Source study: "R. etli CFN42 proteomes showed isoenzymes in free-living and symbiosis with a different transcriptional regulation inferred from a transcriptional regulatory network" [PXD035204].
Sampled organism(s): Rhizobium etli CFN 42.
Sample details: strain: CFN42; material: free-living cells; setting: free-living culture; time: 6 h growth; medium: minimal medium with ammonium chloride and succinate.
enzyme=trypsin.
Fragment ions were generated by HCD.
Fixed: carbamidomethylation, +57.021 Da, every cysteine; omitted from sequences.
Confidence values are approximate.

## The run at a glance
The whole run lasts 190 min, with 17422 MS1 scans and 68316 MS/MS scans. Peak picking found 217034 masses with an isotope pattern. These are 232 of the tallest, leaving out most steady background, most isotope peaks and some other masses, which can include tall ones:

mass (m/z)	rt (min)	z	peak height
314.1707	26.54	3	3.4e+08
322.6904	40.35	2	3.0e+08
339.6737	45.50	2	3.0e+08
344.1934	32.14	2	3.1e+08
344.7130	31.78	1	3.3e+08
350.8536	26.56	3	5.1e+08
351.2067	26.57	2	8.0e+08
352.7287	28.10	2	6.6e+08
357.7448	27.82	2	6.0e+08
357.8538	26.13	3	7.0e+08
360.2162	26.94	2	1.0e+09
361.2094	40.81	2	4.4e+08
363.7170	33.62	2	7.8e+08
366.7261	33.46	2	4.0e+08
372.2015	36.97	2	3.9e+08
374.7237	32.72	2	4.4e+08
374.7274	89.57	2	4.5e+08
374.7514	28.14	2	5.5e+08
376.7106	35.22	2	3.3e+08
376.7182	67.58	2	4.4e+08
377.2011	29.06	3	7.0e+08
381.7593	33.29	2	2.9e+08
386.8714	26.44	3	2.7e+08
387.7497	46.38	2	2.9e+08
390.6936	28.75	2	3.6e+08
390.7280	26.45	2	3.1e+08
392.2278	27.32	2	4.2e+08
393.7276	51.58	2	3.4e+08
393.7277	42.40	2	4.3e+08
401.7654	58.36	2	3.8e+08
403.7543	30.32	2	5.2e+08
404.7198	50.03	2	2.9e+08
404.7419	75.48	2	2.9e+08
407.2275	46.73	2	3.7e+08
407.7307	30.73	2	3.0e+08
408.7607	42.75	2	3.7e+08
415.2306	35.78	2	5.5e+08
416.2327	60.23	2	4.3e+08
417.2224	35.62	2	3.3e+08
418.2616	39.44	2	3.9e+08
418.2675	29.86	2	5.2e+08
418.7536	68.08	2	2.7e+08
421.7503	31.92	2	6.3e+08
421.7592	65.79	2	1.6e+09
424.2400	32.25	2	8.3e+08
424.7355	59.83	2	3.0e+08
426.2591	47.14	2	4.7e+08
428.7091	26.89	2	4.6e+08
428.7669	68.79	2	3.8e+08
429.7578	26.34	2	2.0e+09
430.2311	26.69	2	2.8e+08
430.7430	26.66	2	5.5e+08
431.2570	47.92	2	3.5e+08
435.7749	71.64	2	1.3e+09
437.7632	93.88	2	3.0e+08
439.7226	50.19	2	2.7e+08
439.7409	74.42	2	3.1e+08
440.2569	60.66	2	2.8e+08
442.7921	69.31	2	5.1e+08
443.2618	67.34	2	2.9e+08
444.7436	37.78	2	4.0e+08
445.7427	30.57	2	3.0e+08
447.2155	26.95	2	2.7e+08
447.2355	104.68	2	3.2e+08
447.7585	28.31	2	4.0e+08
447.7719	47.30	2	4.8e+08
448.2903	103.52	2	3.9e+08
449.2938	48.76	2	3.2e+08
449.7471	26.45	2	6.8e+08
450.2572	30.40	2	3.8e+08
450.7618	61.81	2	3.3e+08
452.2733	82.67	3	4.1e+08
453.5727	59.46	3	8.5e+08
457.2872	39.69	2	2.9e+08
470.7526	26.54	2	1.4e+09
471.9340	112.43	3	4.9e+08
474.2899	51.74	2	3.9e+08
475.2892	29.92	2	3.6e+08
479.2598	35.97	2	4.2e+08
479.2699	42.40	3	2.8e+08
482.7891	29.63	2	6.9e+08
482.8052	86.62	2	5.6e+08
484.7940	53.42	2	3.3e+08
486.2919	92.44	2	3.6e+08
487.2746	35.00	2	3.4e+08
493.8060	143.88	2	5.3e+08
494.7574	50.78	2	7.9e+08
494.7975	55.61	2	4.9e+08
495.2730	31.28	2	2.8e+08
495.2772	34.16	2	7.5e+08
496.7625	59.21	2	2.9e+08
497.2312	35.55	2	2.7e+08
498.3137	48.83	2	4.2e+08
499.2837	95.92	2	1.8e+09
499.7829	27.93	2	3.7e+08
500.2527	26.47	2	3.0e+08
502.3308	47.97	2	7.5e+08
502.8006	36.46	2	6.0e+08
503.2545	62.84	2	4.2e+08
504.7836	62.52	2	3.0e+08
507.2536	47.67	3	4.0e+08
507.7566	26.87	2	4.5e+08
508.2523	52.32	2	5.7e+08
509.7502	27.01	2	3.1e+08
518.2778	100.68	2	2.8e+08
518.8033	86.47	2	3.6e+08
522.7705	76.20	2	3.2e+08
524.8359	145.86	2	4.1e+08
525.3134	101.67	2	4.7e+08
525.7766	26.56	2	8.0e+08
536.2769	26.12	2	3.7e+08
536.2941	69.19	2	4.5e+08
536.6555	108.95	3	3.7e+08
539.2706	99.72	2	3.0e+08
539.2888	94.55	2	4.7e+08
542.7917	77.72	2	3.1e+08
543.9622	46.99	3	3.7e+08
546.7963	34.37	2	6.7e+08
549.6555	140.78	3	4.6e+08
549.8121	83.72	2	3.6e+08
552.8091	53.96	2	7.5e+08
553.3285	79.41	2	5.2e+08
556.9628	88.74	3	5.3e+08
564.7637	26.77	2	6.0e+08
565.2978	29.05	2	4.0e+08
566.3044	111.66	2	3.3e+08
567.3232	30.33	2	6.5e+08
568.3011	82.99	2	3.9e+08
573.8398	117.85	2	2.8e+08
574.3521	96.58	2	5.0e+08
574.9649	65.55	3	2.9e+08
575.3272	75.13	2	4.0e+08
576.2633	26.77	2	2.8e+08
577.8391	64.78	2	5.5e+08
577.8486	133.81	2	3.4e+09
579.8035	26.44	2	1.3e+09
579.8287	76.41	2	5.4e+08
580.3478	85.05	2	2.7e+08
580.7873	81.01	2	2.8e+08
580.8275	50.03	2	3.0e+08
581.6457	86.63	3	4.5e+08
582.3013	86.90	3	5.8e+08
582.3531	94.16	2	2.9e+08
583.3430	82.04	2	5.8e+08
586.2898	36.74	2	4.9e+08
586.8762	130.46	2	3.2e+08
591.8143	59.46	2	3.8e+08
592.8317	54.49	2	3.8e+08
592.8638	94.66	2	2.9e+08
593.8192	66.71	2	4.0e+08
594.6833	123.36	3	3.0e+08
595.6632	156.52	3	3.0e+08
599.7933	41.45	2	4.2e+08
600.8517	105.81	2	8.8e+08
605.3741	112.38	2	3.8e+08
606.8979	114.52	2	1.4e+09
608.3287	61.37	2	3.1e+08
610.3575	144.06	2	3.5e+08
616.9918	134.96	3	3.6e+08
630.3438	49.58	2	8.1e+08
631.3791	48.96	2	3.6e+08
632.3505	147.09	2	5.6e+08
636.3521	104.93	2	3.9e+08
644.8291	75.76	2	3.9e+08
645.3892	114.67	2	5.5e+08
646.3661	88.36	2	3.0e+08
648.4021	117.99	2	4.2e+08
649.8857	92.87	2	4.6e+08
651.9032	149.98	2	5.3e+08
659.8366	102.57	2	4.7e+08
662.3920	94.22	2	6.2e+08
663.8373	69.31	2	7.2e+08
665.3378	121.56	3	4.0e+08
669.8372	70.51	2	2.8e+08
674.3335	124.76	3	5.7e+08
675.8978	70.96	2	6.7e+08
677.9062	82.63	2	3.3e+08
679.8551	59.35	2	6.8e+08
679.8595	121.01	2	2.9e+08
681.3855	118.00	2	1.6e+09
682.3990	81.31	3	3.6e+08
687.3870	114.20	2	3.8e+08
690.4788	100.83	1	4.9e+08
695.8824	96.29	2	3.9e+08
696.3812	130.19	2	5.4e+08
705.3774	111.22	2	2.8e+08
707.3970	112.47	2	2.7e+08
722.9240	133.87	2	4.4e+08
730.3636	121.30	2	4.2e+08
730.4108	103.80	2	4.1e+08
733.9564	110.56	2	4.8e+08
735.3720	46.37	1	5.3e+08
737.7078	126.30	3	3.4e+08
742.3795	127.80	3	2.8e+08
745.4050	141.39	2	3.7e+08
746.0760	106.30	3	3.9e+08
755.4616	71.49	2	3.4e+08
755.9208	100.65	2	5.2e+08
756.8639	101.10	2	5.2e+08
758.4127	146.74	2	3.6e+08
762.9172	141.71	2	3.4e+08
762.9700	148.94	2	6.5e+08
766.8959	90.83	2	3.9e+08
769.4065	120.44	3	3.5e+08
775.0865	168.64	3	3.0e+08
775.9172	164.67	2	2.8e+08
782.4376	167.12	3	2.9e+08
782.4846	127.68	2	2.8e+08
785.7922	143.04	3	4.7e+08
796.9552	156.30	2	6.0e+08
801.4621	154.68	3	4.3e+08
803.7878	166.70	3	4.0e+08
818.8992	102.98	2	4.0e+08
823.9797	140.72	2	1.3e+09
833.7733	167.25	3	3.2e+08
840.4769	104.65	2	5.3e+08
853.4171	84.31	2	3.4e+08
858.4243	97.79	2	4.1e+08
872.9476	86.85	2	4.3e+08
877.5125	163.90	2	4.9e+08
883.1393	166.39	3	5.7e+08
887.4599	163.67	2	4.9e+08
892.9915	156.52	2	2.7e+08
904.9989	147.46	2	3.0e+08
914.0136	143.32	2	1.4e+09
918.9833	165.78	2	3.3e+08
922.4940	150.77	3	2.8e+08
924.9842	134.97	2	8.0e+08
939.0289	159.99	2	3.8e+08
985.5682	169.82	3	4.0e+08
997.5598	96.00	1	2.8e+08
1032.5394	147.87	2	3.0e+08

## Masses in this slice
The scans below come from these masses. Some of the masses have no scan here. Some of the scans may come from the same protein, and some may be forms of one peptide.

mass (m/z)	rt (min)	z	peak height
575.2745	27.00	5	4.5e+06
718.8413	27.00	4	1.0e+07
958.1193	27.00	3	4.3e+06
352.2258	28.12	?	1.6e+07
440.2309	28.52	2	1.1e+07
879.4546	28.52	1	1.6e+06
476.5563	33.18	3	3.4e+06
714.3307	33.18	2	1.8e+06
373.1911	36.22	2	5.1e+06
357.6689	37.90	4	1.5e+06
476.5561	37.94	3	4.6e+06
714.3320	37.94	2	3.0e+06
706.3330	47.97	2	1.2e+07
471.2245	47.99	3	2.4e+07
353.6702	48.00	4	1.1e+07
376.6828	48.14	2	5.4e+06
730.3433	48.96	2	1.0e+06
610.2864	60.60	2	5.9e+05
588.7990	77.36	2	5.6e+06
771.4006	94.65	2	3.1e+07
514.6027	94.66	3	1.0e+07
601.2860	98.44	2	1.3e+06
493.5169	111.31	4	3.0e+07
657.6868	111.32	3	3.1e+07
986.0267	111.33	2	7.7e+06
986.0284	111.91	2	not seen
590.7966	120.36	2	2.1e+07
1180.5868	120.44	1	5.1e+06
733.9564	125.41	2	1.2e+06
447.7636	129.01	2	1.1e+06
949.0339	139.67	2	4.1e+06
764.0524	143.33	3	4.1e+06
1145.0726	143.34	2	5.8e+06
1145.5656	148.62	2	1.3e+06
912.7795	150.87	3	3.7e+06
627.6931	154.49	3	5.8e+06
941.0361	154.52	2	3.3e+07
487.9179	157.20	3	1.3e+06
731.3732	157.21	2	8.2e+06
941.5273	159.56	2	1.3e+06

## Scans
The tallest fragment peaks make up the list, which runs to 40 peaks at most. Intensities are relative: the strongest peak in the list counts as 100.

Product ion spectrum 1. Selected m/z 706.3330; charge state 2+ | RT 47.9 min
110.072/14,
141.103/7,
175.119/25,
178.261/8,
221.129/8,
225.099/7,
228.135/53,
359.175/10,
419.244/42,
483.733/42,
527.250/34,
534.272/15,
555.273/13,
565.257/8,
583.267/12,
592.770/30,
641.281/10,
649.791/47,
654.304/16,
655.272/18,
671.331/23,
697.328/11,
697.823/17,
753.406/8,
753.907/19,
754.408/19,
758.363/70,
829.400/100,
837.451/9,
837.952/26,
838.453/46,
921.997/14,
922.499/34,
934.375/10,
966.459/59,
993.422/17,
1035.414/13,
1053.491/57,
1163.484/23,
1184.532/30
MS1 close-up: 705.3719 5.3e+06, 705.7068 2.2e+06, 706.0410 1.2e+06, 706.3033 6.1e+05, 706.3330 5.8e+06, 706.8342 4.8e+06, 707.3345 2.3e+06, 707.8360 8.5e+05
Proposed sequence: INMSHASHDLMR - secure
Fragment assignments: 175.119 y1, 419.244 y3, 534.272 y4, 671.331 y5, 758.363 y6, 829.400 y7, 966.459 y8, 483.733 y8++, 1053.491 y9, 527.250 y9++, 1184.532 y10, 592.770 y10++, 649.791 y11++, 228.135 b2, 359.175 b3, 583.267 b5, 654.304 b6, 993.422 b9, 641.281 y11-NH3++, 565.257 b5-H2O, 555.273 a5, 697.328 precursor-H2O++, 697.823 precursor-NH3++, 225.099 internal SH, 110.072 immonium H

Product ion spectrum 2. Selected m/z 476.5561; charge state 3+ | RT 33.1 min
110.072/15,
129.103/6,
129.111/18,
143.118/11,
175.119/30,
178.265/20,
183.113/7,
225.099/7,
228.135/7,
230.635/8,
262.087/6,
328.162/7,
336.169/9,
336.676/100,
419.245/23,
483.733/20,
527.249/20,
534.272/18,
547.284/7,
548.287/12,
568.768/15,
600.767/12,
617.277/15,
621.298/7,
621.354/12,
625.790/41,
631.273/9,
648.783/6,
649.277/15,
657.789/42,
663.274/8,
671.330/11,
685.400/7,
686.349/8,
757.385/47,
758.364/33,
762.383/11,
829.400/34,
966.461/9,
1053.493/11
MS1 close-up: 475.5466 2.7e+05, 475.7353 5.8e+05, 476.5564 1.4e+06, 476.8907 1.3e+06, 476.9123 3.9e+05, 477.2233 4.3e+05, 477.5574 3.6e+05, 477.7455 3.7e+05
Compared with scan 1, this peptide measures about 16.00 Da heavier. Shared peaks include scan 1's y4, y5, y6, y7, y8, y8++, y9 and y9++. Moved by the same mass, divided by the ion's charge: that scan's y10++ to 600.767, y11++ to 657.789.
Proposed sequence: INM(ox)SHASHDLMR - secure
Fragment assignments: 175.119 y1, 419.245 y3, 534.272 y4, 671.330 y5, 336.169 y5++, 758.364 y6, 829.400 y7, 966.461 y8, 483.733 y8++, 1053.493 y9, 527.249 y9++, 600.767 y10++, 657.789 y11++, 228.135 b2, 568.768 y10-CH4SO++, 625.790 y11-CH4SO++, 648.783 y11-H2O++, 649.277 y11-NH3++, 225.099 internal SH, 262.087 internal NM(ox), 110.072 immonium H

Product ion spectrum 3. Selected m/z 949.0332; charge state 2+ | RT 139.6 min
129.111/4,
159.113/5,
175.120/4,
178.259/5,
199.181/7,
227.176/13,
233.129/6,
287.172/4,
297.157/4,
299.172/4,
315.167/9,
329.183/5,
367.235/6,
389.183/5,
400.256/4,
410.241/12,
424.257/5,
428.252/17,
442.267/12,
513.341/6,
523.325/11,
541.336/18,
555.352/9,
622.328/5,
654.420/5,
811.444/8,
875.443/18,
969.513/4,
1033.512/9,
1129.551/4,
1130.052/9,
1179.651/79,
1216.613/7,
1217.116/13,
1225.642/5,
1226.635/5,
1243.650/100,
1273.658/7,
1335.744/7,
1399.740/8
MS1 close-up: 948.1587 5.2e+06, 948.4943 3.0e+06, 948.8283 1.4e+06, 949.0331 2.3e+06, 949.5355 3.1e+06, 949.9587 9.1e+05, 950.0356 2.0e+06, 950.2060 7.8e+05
Proposed sequence: IIISAGVPLGTPGATNM(ox)LR - uncertain; IIISAGVPLGTPGATNM(ox)IR - uncertain
Mass alone cannot separate the I and L versions.
Fragment assignments (best match): 175.120 y1, 875.443 y8, 1033.512 y10, 1243.650 y12, 622.328 y12++, 1399.740 y14, 227.176 b2, 555.352 b6, 654.420 b7, 811.444 y8-CH4SO, 969.513 y10-CH4SO, 1179.651 y12-CH4SO, 1225.642 y12-H2O, 1335.744 y14-CH4SO, 199.181 a2, 315.167 internal SAGV, 329.183 internal ISAG, 367.235 internal GVPL, 1226.635 y12-H2O 13C

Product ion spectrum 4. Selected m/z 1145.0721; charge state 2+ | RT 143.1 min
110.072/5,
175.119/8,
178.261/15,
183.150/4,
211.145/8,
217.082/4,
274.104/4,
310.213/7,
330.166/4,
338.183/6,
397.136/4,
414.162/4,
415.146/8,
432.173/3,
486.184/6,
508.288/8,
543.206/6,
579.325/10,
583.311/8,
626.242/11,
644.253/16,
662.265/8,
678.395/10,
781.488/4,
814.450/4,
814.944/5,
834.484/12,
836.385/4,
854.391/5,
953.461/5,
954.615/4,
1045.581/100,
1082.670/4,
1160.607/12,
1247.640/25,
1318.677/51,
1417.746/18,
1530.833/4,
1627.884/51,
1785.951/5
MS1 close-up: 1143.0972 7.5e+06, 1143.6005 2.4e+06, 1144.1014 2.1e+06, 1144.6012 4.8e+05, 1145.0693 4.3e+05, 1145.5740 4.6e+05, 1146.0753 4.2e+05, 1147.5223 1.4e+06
Proposed sequence: ETSDAGTPLVASDPNGVVAGIYR - secure
Fragment assignments: 175.119 y1, 338.183 y2, 508.288 y4, 579.325 y5, 678.395 y6, 834.484 y8, 1045.581 y10, 1160.607 y11, 1247.640 y12, 1318.677 y13, 1417.746 y14, 1530.833 y15, 1627.884 y16, 814.450 y16++, 1785.951 y18, 662.265 b7, 415.146 b4-H2O, 486.184 b5-H2O, 543.206 b6-H2O, 644.253 b7-H2O, 854.391 b9-H2O, 953.461 b10-H2O, 183.150 internal PL-CO, 211.145 internal PL, 274.104 internal SDA, 310.213 internal PLV, 414.162 internal SDPN, 583.311 internal PLVASD

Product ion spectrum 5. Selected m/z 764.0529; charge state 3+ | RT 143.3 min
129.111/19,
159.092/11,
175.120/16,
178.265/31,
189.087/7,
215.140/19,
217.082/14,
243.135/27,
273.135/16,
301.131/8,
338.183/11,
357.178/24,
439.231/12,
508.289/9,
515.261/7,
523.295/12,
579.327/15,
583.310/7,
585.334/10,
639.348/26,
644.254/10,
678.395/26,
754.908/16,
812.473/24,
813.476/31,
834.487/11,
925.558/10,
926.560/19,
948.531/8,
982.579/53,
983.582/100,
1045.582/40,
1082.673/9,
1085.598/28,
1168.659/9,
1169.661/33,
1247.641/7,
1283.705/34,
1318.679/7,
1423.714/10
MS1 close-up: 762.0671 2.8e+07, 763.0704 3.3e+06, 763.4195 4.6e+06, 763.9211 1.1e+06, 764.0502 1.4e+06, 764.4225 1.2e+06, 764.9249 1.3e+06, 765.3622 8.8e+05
Proposed sequence: ETSDAGTPLVASDPNGVVAGIYR via the M+1 peak - probable
Fragment assignments: 175.120 y1, 338.183 y2, 508.289 y4, 579.327 y5, 678.395 y6, 834.487 y8, 948.531 y9, 1045.582 y10, 523.295 y10++, 1247.641 y12, 1318.679 y13, 644.254 b7-H2O, 583.310 internal PLVASD

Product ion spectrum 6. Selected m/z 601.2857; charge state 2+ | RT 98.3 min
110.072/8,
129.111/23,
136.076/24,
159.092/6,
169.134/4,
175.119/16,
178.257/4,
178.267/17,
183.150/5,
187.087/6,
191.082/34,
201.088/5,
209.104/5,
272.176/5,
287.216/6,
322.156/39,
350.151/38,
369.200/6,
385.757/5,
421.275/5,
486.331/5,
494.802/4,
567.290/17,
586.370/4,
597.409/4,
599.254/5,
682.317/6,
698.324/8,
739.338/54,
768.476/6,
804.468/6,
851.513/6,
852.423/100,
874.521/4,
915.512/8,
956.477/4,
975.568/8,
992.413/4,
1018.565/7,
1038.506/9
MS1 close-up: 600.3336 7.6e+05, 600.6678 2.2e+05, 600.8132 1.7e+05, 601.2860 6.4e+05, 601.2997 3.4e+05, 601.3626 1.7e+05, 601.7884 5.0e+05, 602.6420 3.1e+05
Proposed sequence: YWLGDTYQR - secure
Fragment assignments: 175.119 y1, 567.290 y4, 682.317 y5, 739.338 y6, 852.423 y7, 1038.506 y8, 350.151 b2, 322.156 a2, 136.076 immonium Y, 159.092 immonium W

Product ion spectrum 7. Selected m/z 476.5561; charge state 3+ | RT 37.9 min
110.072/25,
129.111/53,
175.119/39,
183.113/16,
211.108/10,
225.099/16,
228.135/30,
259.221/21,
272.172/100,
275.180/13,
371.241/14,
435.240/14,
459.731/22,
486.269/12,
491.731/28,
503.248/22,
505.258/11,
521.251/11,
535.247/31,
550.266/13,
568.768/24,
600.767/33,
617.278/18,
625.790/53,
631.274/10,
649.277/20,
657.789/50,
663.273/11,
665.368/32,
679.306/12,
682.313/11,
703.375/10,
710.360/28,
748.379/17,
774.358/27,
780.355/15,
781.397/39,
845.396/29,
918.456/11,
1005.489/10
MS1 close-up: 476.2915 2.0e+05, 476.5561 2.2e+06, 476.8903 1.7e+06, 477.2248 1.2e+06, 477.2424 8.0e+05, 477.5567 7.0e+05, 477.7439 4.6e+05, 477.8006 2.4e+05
The same precursor as scan 2, but 5 min later. A modification may sit on another residue here, which would move the fragments between the two sites. Shared peaks include scan 2's b2, y1, y10++ and y11++.
Proposed sequence: INMSHASHDLM(ox)R - secure
Fragment assignments: 175.119 y1, 435.240 y3, 550.266 y4, 774.358 y6, 845.396 y7, 491.731 y8++, 535.247 y9++, 600.767 y10++, 657.789 y11++, 228.135 b2, 371.241 y3-CH4SO, 486.269 y4-CH4SO, 710.360 y6-CH4SO, 781.397 y7-CH4SO, 918.456 y8-CH4SO, 459.731 y8-CH4SO++, 1005.489 y9-CH4SO, 503.248 y9-CH4SO++, 568.768 y10-CH4SO++, 625.790 y11-CH4SO++, 649.277 y11-NH3++, 211.108 b2-NH3, 110.072 immonium H

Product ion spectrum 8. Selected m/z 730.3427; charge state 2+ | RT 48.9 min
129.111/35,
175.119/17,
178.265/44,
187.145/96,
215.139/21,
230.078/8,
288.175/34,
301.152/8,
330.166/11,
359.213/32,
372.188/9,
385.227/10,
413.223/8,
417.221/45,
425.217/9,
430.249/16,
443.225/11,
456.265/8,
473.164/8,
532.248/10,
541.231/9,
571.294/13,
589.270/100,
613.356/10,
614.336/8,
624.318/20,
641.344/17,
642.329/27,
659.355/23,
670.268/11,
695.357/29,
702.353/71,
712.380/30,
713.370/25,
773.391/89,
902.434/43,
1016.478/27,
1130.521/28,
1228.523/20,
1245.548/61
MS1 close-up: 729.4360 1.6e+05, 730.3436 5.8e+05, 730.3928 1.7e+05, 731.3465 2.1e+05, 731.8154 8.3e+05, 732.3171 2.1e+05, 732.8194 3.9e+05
Proposed sequence: TLDNNEALGDQNR - secure
Fragment assignments: 175.119 y1, 417.221 y3, 532.248 y4, 589.270 y5, 702.353 y6, 773.391 y7, 902.434 y8, 1016.478 y9, 1130.521 y10, 1245.548 y11, 215.139 b2, 330.166 b3, 1228.523 y11-NH3, 541.231 b5-NH3, 670.268 b6-NH3, 187.145 a2, 230.078 internal DN, 473.164 internal DNNE

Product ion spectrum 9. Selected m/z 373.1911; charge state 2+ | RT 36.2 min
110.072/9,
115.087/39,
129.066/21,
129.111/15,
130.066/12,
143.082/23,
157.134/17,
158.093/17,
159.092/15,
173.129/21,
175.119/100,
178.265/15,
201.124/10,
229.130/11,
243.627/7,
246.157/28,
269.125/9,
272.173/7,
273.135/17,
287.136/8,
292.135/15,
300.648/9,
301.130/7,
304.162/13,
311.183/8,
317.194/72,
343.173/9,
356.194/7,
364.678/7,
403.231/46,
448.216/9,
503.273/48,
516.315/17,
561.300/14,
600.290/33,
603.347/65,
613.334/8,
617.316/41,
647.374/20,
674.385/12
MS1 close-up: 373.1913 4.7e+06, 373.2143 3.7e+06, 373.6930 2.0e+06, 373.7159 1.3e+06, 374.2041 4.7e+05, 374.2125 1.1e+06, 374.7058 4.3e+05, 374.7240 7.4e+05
Proposed sequence: GANWAAR - secure
Fragment assignments: 175.119 y1, 246.157 y2, 317.194 y3, 503.273 y4, 617.316 y5, 129.066 b2, 158.093 y1-NH3, 229.130 y2-NH3, 243.627 y4-NH3++, 600.290 y5-NH3, 300.648 y5-NH3++, 364.678 precursor-NH3++, 115.087 internal AA-CO, 143.082 internal AA, 273.135 internal NW-CO, 301.130 internal NW, 159.092 immonium W

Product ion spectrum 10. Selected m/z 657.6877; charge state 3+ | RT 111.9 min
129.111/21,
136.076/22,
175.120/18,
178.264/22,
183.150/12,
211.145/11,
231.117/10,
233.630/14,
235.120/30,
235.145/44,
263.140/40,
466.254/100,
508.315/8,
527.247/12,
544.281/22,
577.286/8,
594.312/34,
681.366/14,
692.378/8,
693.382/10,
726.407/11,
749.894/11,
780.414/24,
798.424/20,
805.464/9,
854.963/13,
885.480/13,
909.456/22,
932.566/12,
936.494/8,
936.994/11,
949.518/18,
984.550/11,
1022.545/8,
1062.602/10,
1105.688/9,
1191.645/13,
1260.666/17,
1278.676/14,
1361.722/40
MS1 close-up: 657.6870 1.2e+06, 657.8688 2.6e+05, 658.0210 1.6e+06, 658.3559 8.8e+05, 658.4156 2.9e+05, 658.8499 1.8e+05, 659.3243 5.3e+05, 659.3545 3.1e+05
Proposed sequence: VYLPHPEILESVQPGHR - secure
Fragment assignments: 175.120 y1, 466.254 y4, 233.630 y4++, 594.312 y5, 693.382 y6, 780.414 y7, 909.456 y8, 1022.545 y9, 1361.722 y12, 681.366 y12++, 749.894 y13++, 798.424 y14++, 854.963 y15++, 936.494 y16++, 263.140 b2, 949.518 b8, 1062.602 b9, 1191.645 b10, 1278.676 b11, 577.286 y5-NH3, 1260.666 b11-H2O, 235.145 a2, 183.150 internal LP-CO, 211.145 internal LP, 235.120 internal PH, 136.076 immonium Y, 936.994 y16++ 13C

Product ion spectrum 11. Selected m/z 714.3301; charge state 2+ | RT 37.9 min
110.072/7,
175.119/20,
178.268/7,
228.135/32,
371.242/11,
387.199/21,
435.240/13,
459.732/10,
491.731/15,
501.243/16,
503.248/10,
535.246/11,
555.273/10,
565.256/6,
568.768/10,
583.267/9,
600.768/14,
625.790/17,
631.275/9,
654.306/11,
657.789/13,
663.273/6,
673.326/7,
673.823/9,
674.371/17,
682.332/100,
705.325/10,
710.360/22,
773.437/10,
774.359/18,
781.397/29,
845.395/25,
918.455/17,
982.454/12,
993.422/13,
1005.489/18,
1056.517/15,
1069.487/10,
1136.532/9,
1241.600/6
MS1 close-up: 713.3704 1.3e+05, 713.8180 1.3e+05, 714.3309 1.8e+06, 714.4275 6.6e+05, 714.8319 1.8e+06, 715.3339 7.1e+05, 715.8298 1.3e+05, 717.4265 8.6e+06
The same neutral mass as scan 2, at another charge, but 5 min later. A modification may sit on another residue here, which would move the fragments between the two sites. Recurring here: scan 2's b2, y1, y10++ and y11++.
Proposed sequence: INMSHASHDLM(ox)R - secure
Fragment assignments: 175.119 y1, 435.240 y3, 774.359 y6, 845.395 y7, 982.454 y8, 491.731 y8++, 1069.487 y9, 535.246 y9++, 600.768 y10++, 657.789 y11++, 228.135 b2, 583.267 b5, 654.306 b6, 993.422 b9, 371.242 y3-CH4SO, 710.360 y6-CH4SO, 781.397 y7-CH4SO, 918.455 y8-CH4SO, 459.732 y8-CH4SO++, 1005.489 y9-CH4SO, 503.248 y9-CH4SO++, 1136.532 y10-CH4SO, 568.768 y10-CH4SO++, 625.790 y11-CH4SO++, 565.256 b5-H2O, 555.273 a5, 682.332 precursor-CH4SO++, 705.325 precursor-H2O++, 110.072 immonium H

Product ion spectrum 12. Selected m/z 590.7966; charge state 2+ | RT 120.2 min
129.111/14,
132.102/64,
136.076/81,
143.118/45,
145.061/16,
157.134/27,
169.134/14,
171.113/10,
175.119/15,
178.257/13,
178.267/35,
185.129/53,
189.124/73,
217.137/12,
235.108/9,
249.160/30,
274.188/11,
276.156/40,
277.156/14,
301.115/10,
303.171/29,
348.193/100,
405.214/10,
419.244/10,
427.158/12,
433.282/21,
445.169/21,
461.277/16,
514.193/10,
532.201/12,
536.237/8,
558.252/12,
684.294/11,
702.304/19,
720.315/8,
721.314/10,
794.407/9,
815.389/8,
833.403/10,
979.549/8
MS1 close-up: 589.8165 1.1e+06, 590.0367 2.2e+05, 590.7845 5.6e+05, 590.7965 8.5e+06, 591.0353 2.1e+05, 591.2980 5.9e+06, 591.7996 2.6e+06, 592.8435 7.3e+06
Proposed sequence: IAYIGSDGQSGI - secure
Fragment assignments: 132.102 y1, 189.124 y2, 276.156 y3, 720.315 y8, 833.403 y9, 185.129 b2, 348.193 b3, 461.277 b4, 171.113 y2-H2O, 558.252 y6-H2O, 702.304 y8-H2O, 815.389 y9-H2O, 157.134 a2, 433.282 a4, 145.061 internal GS, 235.108 internal AY, 249.160 internal YI-CO, 277.156 internal YI, 301.115 internal DGQ, 405.214 internal AYIG, 136.076 immonium Y

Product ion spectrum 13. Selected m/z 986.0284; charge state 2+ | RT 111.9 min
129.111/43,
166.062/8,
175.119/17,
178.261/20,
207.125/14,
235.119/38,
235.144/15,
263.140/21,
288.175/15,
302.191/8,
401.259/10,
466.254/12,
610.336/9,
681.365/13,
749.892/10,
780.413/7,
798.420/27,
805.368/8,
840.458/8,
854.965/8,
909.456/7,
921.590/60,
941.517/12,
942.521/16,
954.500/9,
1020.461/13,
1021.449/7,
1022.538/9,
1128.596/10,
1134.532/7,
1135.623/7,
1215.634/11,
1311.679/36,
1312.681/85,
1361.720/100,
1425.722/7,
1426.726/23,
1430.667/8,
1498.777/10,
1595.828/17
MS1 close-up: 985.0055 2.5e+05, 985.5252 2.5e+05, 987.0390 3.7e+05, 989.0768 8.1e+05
Same neutral mass as scan 10, at another charge and at about the same time. Shared peaks include that scan's y7, y8, y9, y12, y12++, y13++, y14++ and y15++.
Proposed sequence: VYLPHPEILESVQPGHR - secure
Fragment assignments: 175.119 y1, 466.254 y4, 780.413 y7, 909.456 y8, 1022.538 y9, 1135.623 y10, 1361.720 y12, 681.365 y12++, 1498.777 y13, 749.892 y13++, 1595.828 y14, 798.420 y14++, 854.965 y15++, 263.140 b2, 610.336 b5, 235.144 a2

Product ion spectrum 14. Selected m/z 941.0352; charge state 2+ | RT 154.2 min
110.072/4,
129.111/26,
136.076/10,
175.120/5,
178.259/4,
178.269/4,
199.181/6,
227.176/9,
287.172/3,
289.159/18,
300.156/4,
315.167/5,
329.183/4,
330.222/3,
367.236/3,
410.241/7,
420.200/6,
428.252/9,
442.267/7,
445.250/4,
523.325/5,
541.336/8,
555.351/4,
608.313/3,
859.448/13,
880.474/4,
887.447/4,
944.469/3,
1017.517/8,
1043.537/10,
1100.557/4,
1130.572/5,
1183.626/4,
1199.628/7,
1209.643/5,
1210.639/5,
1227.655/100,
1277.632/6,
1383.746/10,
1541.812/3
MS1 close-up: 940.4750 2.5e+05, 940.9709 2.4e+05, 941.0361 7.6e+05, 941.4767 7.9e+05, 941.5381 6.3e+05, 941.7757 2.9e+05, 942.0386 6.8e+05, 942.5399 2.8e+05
Proposed sequence: IIISAGVPLGTPGATNMLR - uncertain; IIISAGVPLGTPGATNMIR - uncertain
Mass alone cannot separate the I and L versions.
Fragment assignments (best match): 175.120 y1, 859.448 y8, 1017.517 y10, 1227.655 y12, 1383.746 y14, 1541.812 y16, 227.176 b2, 555.351 b6, 1209.643 y12-H2O, 1210.639 y12-NH3, 199.181 a2, 315.167 internal SAGV, 329.183 internal ISAG, 367.236 internal GVPL

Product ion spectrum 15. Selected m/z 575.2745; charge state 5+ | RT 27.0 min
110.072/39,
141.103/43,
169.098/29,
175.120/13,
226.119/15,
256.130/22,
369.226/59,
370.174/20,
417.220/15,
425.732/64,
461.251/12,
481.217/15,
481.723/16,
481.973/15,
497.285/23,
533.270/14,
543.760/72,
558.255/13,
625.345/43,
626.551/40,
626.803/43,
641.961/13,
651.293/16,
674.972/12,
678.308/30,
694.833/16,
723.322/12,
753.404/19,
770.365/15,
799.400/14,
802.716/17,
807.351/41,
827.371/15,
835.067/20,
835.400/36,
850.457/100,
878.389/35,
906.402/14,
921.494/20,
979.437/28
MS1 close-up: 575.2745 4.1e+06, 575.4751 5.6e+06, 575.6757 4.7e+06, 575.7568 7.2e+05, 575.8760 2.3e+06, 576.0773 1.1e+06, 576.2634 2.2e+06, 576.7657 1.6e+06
Proposed sequence: PASNPPHGHAGHDHGHHAHAPQQQPPR - secure
Fragment assignments: 175.120 y1, 369.226 y3, 497.285 y4, 625.345 y5, 753.404 y6, 850.457 y7, 425.732 y7++, 921.494 y8, 461.251 y8++, 799.400 y14++, 533.270 y14+++, 770.365 y21+++, 802.716 y22+++, 835.067 y23+++, 169.098 b2, 256.130 b3, 370.174 b4, 651.293 b19+++, 674.972 b20+++, 417.220 y7-NH3++, 878.389 b9-NH3, 141.103 a2, 226.119 internal PQ, 110.072 immonium H, 835.400 y23+++ 13C

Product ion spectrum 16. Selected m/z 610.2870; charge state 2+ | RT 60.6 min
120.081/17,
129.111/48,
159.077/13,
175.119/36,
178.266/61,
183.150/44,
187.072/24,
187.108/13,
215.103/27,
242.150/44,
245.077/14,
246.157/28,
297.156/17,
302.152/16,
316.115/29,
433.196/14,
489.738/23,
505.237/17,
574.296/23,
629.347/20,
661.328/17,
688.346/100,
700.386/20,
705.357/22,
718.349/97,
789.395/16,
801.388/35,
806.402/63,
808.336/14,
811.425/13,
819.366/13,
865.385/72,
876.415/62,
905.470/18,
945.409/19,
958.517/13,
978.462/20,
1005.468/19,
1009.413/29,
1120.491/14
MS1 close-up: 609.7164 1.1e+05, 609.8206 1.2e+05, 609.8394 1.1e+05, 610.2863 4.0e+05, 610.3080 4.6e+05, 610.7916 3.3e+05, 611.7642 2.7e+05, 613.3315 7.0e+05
Proposed sequence: VDESTPMVDAR - secure
Fragment assignments: 175.119 y1, 246.157 y2, 688.346 y6, 789.395 y7, 1005.468 y9, 1120.491 y10, 215.103 b2, 187.108 a2

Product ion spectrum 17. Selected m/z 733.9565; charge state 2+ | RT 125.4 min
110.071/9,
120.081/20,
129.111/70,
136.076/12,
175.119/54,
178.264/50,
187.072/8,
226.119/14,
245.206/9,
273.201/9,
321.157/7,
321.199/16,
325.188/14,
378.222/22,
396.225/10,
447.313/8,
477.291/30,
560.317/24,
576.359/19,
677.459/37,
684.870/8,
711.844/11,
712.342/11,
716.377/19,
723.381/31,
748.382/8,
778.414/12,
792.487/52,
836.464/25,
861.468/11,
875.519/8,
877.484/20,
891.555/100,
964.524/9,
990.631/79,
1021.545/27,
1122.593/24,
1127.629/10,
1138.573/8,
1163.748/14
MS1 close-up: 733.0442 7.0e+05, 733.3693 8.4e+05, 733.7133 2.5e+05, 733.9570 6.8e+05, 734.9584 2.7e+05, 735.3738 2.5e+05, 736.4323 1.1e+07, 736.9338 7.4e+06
Proposed sequence: unknown

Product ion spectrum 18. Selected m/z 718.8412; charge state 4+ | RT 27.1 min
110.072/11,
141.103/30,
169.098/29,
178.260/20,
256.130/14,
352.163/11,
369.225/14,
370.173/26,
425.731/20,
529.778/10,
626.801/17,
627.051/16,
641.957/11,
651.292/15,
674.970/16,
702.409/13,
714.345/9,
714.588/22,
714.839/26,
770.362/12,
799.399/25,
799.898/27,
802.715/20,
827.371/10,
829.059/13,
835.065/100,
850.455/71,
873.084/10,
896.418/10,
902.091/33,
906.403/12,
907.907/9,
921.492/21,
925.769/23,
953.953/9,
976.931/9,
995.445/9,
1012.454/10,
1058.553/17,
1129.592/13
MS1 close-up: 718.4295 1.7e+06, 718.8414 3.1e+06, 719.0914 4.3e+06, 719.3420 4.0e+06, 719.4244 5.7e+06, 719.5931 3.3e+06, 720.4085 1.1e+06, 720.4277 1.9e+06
The same neutral mass as scan 15, at another charge and at about the same time. Recurring here: that scan's y3, y7, y7++, y8, y14++, y21+++, y22+++ and y23+++.
Proposed sequence: PASNPPHGHAGHDHGHHAHAPQQQPPR - secure
Fragment assignments: 369.225 y3, 850.455 y7, 425.731 y7++, 921.492 y8, 1058.553 y9, 529.778 y9++, 1129.592 y10, 799.399 y14++, 953.953 y17++, 770.362 y21+++, 802.715 y22+++, 835.065 y23+++, 873.084 y24+++, 902.091 y25+++, 925.769 y26+++, 169.098 b2, 256.130 b3, 370.173 b4, 907.907 b18++, 651.292 b19+++, 674.970 b20+++, 352.163 b4-H2O, 141.103 a2, 714.345 precursor-H2O++++, 714.588 precursor-NH3++++, 110.072 immonium H, 714.839 precursor-NH3++++ 13C, 799.898 y14++ 13C

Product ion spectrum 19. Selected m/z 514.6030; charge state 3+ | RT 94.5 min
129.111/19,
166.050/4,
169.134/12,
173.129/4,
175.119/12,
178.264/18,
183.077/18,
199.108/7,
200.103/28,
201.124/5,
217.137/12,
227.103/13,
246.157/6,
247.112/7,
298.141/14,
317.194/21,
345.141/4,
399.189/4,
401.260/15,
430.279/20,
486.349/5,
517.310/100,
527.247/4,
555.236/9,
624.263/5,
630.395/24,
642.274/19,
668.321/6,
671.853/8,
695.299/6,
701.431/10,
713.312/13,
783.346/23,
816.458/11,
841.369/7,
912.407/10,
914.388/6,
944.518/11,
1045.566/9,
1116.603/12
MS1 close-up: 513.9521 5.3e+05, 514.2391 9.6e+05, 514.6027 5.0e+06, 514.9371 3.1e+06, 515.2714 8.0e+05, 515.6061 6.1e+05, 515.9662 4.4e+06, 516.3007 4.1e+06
Proposed sequence: AQPEATGADAISLAAR - secure
Fragment assignments: 175.119 y1, 246.157 y2, 317.194 y3, 430.279 y4, 517.310 y5, 630.395 y6, 701.431 y7, 816.458 y8, 944.518 y10, 1045.566 y11, 1116.603 y12, 671.853 y14++, 200.103 b2, 841.369 b9, 912.407 b10, 183.077 b2-NH3, 173.129 internal IS-CO, 199.108 internal PE-CO, 201.124 internal IS, 227.103 internal PE, 298.141 internal PEA, 345.141 internal TGAD, 399.189 internal PEAT, 527.247 internal PEATGA

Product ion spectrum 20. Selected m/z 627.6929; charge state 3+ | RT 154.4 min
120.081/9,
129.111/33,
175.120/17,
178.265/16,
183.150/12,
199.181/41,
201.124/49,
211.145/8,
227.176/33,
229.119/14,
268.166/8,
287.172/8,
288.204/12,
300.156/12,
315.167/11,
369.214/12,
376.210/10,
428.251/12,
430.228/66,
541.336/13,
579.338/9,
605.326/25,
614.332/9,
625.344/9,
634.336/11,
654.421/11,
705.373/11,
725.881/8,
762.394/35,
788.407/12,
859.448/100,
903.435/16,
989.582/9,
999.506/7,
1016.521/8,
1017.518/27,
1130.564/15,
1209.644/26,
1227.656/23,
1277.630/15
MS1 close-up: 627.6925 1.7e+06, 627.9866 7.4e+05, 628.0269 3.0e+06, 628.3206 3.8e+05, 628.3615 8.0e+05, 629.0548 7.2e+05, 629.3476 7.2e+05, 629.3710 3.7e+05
Proposed sequence: IIISAGVPLGTPGATNMLR - uncertain; IIISAGVPLGTPGATNMIR - uncertain
Mass alone cannot separate the I and L versions.
Fragment assignments (best match): 175.120 y1, 288.204 y2, 634.336 y5, 705.373 y6, 762.394 y7, 859.448 y8, 430.228 y8++, 1017.518 y10, 1227.656 y12, 614.332 y12++, 227.176 b2, 654.421 b7, 999.506 y10-H2O, 1209.644 y12-H2O, 605.326 y12-H2O++, 199.181 a2, 183.150 internal PL-CO, 201.124 internal IS, 211.145 internal PL, 268.166 internal PLG, 315.167 internal SAGV, 369.214 internal PLGT

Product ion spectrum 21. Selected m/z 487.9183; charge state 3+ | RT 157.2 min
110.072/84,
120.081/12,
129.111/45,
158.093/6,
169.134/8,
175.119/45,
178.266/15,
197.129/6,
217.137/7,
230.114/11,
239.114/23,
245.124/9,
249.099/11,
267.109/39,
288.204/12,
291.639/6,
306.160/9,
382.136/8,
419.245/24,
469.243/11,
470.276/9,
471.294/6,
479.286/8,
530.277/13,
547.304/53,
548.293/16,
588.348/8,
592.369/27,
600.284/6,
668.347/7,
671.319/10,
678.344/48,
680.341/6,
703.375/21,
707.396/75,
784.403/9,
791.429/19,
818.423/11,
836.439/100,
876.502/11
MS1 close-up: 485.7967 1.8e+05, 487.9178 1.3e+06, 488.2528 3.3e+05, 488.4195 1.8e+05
Proposed sequence: GPMVQSALMQMLR - secure
Fragment assignments: 175.119 y1, 288.204 y2, 419.245 y3, 547.304 y4, 678.344 y5, 791.429 y6, 600.284 b6, 671.319 b7, 784.403 b8, 158.093 y1-NH3, 530.277 y4-NH3

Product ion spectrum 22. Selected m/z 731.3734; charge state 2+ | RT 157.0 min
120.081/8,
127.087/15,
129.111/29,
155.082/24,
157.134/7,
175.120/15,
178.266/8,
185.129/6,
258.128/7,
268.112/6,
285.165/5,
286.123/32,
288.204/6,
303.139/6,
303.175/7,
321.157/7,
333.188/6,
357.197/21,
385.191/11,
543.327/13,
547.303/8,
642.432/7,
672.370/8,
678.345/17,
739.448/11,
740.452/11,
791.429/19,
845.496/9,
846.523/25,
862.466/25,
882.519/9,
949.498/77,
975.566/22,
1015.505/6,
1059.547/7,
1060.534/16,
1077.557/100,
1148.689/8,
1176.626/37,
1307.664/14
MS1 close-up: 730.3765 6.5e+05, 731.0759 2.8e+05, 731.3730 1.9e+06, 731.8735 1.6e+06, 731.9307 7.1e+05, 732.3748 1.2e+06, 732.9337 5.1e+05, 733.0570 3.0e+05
The same neutral mass as scan 21, in a different charge state and at about the same time. Shared peaks include scan 21's y1, y2, y4, y5 and y6.
Proposed sequence: GPMVQSALMQMLR - secure
Fragment assignments: 175.120 y1, 288.204 y2, 547.303 y4, 678.345 y5, 791.429 y6, 862.466 y7, 949.498 y8, 1077.557 y9, 1176.626 y10, 1307.664 y11, 155.082 b2, 286.123 b3, 385.191 b4, 1059.547 y9-H2O, 1060.534 y9-NH3, 268.112 b3-H2O, 127.087 a2, 258.128 a3, 357.197 a4, 157.134 internal AL-CO, 185.129 internal AL

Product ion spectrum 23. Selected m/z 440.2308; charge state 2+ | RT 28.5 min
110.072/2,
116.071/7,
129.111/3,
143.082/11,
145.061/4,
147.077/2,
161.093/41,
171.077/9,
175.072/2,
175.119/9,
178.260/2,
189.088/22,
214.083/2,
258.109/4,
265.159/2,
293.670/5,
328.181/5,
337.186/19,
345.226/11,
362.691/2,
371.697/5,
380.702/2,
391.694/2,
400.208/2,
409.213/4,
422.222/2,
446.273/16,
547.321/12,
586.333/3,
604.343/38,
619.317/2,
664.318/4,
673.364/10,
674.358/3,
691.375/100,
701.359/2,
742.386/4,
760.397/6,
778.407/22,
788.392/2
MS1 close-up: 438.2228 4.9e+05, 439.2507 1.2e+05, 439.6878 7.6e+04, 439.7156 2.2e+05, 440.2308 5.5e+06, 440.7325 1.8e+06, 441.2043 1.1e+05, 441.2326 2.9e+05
Proposed sequence: TSSGTTGLR - secure
Fragment assignments: 175.119 y1, 345.226 y3, 446.273 y4, 547.321 y5, 604.343 y6, 691.375 y7, 778.407 y8, 189.088 b2, 265.159 y5-H2O++, 586.333 y6-H2O, 293.670 y6-H2O++, 673.364 y7-H2O, 337.186 y7-H2O++, 760.397 y8-H2O, 380.702 y8-H2O++, 171.077 b2-H2O, 258.109 b3-H2O, 161.093 a2, 145.061 internal SG, 147.077 internal SS-CO, 175.072 internal SS

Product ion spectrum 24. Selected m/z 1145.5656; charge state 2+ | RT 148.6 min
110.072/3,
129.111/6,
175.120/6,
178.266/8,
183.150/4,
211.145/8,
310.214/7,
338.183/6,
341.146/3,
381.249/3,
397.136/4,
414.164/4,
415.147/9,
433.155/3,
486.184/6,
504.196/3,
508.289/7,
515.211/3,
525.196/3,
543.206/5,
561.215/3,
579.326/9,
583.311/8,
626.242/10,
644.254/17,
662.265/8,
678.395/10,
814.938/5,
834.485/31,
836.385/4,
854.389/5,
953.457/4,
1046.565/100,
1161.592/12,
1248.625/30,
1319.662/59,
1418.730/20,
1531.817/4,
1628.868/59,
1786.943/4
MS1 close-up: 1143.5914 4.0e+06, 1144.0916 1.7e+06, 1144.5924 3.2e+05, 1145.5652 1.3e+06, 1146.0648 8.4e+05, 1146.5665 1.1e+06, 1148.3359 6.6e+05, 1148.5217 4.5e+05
Against scan 4, this peptide measures about 0.99 Da heavier. The peaks in common include that scan's b7, y1, y2, y4, y5, y6 and y8. Moved by the same mass: scan 4's y10 to 1046.565, y11 to 1161.592, y12 to 1248.625, y13 to 1319.662, y14 to 1418.730.
Proposed sequence: ETSDAGTPLVASDPN(deam)GVVAGIYR - secure
Fragment assignments: 175.120 y1, 338.183 y2, 508.289 y4, 579.326 y5, 678.395 y6, 834.485 y8, 1046.565 y10, 1161.592 y11, 1248.625 y12, 1319.662 y13, 1418.730 y14, 1531.817 y15, 1628.868 y16, 814.938 y16++, 1786.943 y18, 433.155 b4, 504.196 b5, 561.215 b6, 662.265 b7, 415.147 b4-H2O, 486.184 b5-H2O, 543.206 b6-H2O, 644.254 b7-H2O, 854.389 b9-H2O, 953.457 b10-H2O, 183.150 internal PL-CO, 211.145 internal PL, 310.214 internal PLV, 381.249 internal PLVA, 583.311 internal PLVASD

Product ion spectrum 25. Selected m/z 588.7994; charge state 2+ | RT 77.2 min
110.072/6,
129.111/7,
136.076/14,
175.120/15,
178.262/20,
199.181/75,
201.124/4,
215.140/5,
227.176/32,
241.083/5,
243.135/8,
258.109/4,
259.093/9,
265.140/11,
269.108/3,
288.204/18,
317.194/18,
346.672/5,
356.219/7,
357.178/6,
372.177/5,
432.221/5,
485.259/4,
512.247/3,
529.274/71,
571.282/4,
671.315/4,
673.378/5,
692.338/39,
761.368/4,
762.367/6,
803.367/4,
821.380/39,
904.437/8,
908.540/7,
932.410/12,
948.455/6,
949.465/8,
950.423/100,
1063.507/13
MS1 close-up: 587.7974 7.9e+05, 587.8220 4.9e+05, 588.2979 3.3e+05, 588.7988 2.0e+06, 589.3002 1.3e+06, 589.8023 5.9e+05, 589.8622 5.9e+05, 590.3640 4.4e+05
Proposed sequence: LLEEYPDAAR - secure
Fragment assignments: 175.120 y1, 317.194 y3, 432.221 y4, 529.274 y5, 265.140 y5++, 692.338 y6, 346.672 y6++, 821.380 y7, 950.423 y8, 1063.507 y9, 227.176 b2, 356.219 b3, 485.259 b4, 512.247 y5-NH3, 803.367 y7-H2O, 932.410 y8-H2O, 199.181 a2, 215.140 internal LE-CO, 241.083 internal EE-H2O, 243.135 internal LE, 258.109 internal DAA, 259.093 internal EE, 372.177 internal LEE, 136.076 immonium Y

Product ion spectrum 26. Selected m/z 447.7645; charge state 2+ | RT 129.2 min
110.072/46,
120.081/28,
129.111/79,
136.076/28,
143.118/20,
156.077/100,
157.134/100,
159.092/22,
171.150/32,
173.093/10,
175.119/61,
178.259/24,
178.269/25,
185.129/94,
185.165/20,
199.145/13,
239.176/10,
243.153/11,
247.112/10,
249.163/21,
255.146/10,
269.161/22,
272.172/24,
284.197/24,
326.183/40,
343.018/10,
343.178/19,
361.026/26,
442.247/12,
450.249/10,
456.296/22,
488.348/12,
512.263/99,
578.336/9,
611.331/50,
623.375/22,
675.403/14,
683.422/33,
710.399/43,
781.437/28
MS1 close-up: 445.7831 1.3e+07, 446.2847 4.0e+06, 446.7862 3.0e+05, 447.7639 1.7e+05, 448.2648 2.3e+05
Proposed sequence: LAVVWGLH - secure
Fragment assignments: 156.077 y1, 269.161 y2, 326.183 y3, 512.263 y4, 611.331 y5, 710.399 y6, 781.437 y7, 185.129 b2, 284.197 b3, 157.134 a2, 171.150 internal VV-CO, 199.145 internal VV, 343.178 internal VWG, 442.247 internal VVWG, 110.072 immonium H, 159.092 immonium W

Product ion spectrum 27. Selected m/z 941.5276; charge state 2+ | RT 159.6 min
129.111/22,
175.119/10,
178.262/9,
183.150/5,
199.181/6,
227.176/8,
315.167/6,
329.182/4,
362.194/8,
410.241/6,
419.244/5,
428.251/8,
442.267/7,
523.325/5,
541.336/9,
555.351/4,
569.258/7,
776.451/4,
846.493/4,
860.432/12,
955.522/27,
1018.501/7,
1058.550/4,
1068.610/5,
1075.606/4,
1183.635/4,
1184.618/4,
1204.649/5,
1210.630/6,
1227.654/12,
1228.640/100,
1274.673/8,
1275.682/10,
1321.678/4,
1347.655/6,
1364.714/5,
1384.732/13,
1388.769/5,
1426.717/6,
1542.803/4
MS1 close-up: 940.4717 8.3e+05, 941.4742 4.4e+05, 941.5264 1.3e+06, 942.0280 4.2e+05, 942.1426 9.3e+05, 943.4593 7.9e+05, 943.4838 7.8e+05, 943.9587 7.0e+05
Proposed sequence: IIISAGVPLGTPGATN(deam)MLR - favoured; IIISAGVPLGTPGATN(deam)MIR - outside chance
Mass alone cannot separate the I and L versions.
Fragment assignments (best match): 175.119 y1, 419.244 y3, 860.432 y8, 1018.501 y10, 1228.640 y12, 1384.732 y14, 1542.803 y16, 227.176 b2, 555.351 b6, 1210.630 y12-H2O, 199.181 a2, 315.167 internal SAGV, 329.182 internal ISAG

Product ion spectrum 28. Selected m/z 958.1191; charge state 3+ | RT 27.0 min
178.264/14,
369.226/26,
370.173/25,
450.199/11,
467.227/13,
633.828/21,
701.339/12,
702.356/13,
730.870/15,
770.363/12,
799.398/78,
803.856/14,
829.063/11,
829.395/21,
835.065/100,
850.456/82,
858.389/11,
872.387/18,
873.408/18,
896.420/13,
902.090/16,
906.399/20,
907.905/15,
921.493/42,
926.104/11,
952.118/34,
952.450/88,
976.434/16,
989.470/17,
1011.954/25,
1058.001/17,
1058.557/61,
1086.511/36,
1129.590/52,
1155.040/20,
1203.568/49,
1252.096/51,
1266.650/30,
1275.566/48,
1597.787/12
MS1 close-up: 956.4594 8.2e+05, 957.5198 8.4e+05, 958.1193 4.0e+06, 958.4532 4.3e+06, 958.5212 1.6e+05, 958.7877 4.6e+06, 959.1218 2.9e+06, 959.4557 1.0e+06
The same neutral mass as scan 18, in a different charge state and at about the same time. Recurring here: scan 18's b18++, y3, y7, y8, y9, y10, y14++ and y25+++.
Proposed sequence: PASNPPHGHAGHDHGHHAHAPQQQPPR - secure
Fragment assignments: 369.226 y3, 850.456 y7, 921.493 y8, 1058.557 y9, 1129.590 y10, 1266.650 y11, 633.828 y11++, 702.356 y12++, 730.870 y13++, 1597.787 y14, 799.398 y14++, 989.470 y18++, 1058.001 y19++, 1086.511 y20++, 1155.040 y21++, 1203.568 y22++, 1252.096 y23++, 902.090 y25+++, 370.173 b4, 467.227 b5, 701.339 b7, 1275.566 b13, 803.856 b16++, 872.387 b17++, 907.905 b18++, 976.434 b19++, 1011.954 b20++, 450.199 b5-NH3, 952.118 precursor-H2O+++, 952.450 precursor-NH3+++

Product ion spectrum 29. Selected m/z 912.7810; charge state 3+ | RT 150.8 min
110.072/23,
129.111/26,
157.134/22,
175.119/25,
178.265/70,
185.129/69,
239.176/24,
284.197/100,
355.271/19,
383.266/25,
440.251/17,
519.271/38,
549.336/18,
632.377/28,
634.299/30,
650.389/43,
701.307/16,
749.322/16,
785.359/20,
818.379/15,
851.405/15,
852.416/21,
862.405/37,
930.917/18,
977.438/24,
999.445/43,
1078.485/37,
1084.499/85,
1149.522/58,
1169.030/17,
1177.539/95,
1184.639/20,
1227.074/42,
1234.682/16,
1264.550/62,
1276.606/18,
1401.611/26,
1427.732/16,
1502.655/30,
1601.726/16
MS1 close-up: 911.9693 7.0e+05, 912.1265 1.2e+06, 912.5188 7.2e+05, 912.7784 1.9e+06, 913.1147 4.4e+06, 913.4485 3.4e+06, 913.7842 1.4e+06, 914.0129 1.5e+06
Proposed sequence: LAVVWGLHCVVTHDATDLDDMVNR - secure
Fragment assignments: 175.119 y1, 519.271 y4, 634.299 y5, 749.322 y6, 862.405 y7, 977.438 y8, 1078.485 y9, 1149.522 y10, 1264.550 y11, 1401.611 y12, 701.307 y12++, 1502.655 y13, 1601.726 y14, 930.917 y16++, 999.445 y17++, 1084.499 y19++, 1177.539 y20++, 1227.074 y21++, 818.379 y21+++, 1276.606 y22++, 851.405 y22+++, 185.129 b2, 284.197 b3, 383.266 b4, 1234.682 b11, 1169.030 y20-NH3++, 157.134 a2, 355.271 a4, 110.072 immonium H

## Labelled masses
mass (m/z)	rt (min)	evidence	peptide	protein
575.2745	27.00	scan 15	PASNPPHGHAGHDHGHHAHAPQQQPPR	Iron-sulfur cluster carrier protein (Q2KBW6)
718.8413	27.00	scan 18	PASNPPHGHAGHDHGHHAHAPQQQPPR	Iron-sulfur cluster carrier protein (Q2KBW6)
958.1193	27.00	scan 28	PASNPPHGHAGHDHGHHAHAPQQQPPR	Iron-sulfur cluster carrier protein (Q2KBW6)
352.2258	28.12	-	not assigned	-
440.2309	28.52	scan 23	TSSGTTGLR	pykA
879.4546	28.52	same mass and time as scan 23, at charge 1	TSSGTTGLR	pykA
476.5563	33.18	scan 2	INM(ox)SHASHDLMR	pykA
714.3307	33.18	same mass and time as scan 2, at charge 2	INM(ox)SHASHDLMR	pykA
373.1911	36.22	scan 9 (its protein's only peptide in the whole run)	GANWAAR	Hypothetical conserved protein (Q2K8K2) (rests on one peptide)
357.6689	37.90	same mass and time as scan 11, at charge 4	INMSHASHDLM(ox)R	pykA
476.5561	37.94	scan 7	INMSHASHDLM(ox)R	pykA
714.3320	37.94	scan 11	INMSHASHDLM(ox)R	pykA
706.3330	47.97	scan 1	INMSHASHDLMR	pykA
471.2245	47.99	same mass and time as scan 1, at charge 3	INMSHASHDLMR	pykA
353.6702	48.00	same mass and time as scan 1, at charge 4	INMSHASHDLMR	pykA
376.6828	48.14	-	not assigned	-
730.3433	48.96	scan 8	TLDNNEALGDQNR	pykA
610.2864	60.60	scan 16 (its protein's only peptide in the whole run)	VDESTPMVDAR	Probable cpaF pilus assembly protein, ATPase CpaF (Q2K0V5) (rests on one peptide)
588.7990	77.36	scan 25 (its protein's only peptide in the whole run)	LLEEYPDAAR	cAMP-dependent kinase protein (Q2K372) (rests on one peptide)
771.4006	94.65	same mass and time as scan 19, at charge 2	AQPEATGADAISLAAR	pykA
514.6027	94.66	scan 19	AQPEATGADAISLAAR	pykA
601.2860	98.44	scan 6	YWLGDTYQR	lpsB2
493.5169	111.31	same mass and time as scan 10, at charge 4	VYLPHPEILESVQPGHR	pykA
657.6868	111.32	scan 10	VYLPHPEILESVQPGHR	pykA
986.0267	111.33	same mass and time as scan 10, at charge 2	VYLPHPEILESVQPGHR	pykA
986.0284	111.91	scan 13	VYLPHPEILESVQPGHR	pykA
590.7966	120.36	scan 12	IAYIGSDGQSGI	pykA
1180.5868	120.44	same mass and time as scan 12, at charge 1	IAYIGSDGQSGI	pykA
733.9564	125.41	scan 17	not assigned	-
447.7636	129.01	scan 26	LAVVWGLH	pykA
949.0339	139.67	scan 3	IIISAGVPLGTPGATNM(ox)LR (I or L uncertain)	pykA
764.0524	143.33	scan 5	ETSDAGTPLVASDPNGVVAGIYR via the M+1 peak	Iron-sulfur cluster carrier protein (Q2KBW6)
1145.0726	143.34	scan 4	ETSDAGTPLVASDPNGVVAGIYR	Iron-sulfur cluster carrier protein (Q2KBW6)
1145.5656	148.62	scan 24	ETSDAGTPLVASDPN(deam)GVVAGIYR	Iron-sulfur cluster carrier protein (Q2KBW6)
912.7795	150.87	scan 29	LAVVWGLHCVVTHDATDLDDMVNR	pykA
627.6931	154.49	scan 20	IIISAGVPLGTPGATNMLR (I or L uncertain)	pykA
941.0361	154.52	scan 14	IIISAGVPLGTPGATNMLR (I or L uncertain)	pykA
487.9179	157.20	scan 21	GPMVQSALMQMLR	Iron-sulfur cluster carrier protein (Q2KBW6)
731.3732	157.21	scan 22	GPMVQSALMQMLR	Iron-sulfur cluster carrier protein (Q2KBW6)
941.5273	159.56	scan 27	IIISAGVPLGTPGATN(deam)MLR (I or L uncertain)	pykA

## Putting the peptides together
- Scans 1, 2, 3, 7, 8, 10, 11, 12, 13, 14, 19, 20, 23, 26, 27 and 29: 9 peptides of Pyruvate kinase (pykA, Q2K4D8). These scans cover residues 37-48, 95-124, 349-364, 379-387, 410-433 and 450-480 of its 480 residues.
- Scans 4, 5, 15, 18, 21, 22, 24 and 28: 3 peptides of Iron-sulfur cluster carrier protein (RHE_CH00859, Q2KBW6). These scans cover residues 94-120, 219-231 and 343-365 of its 389 residues.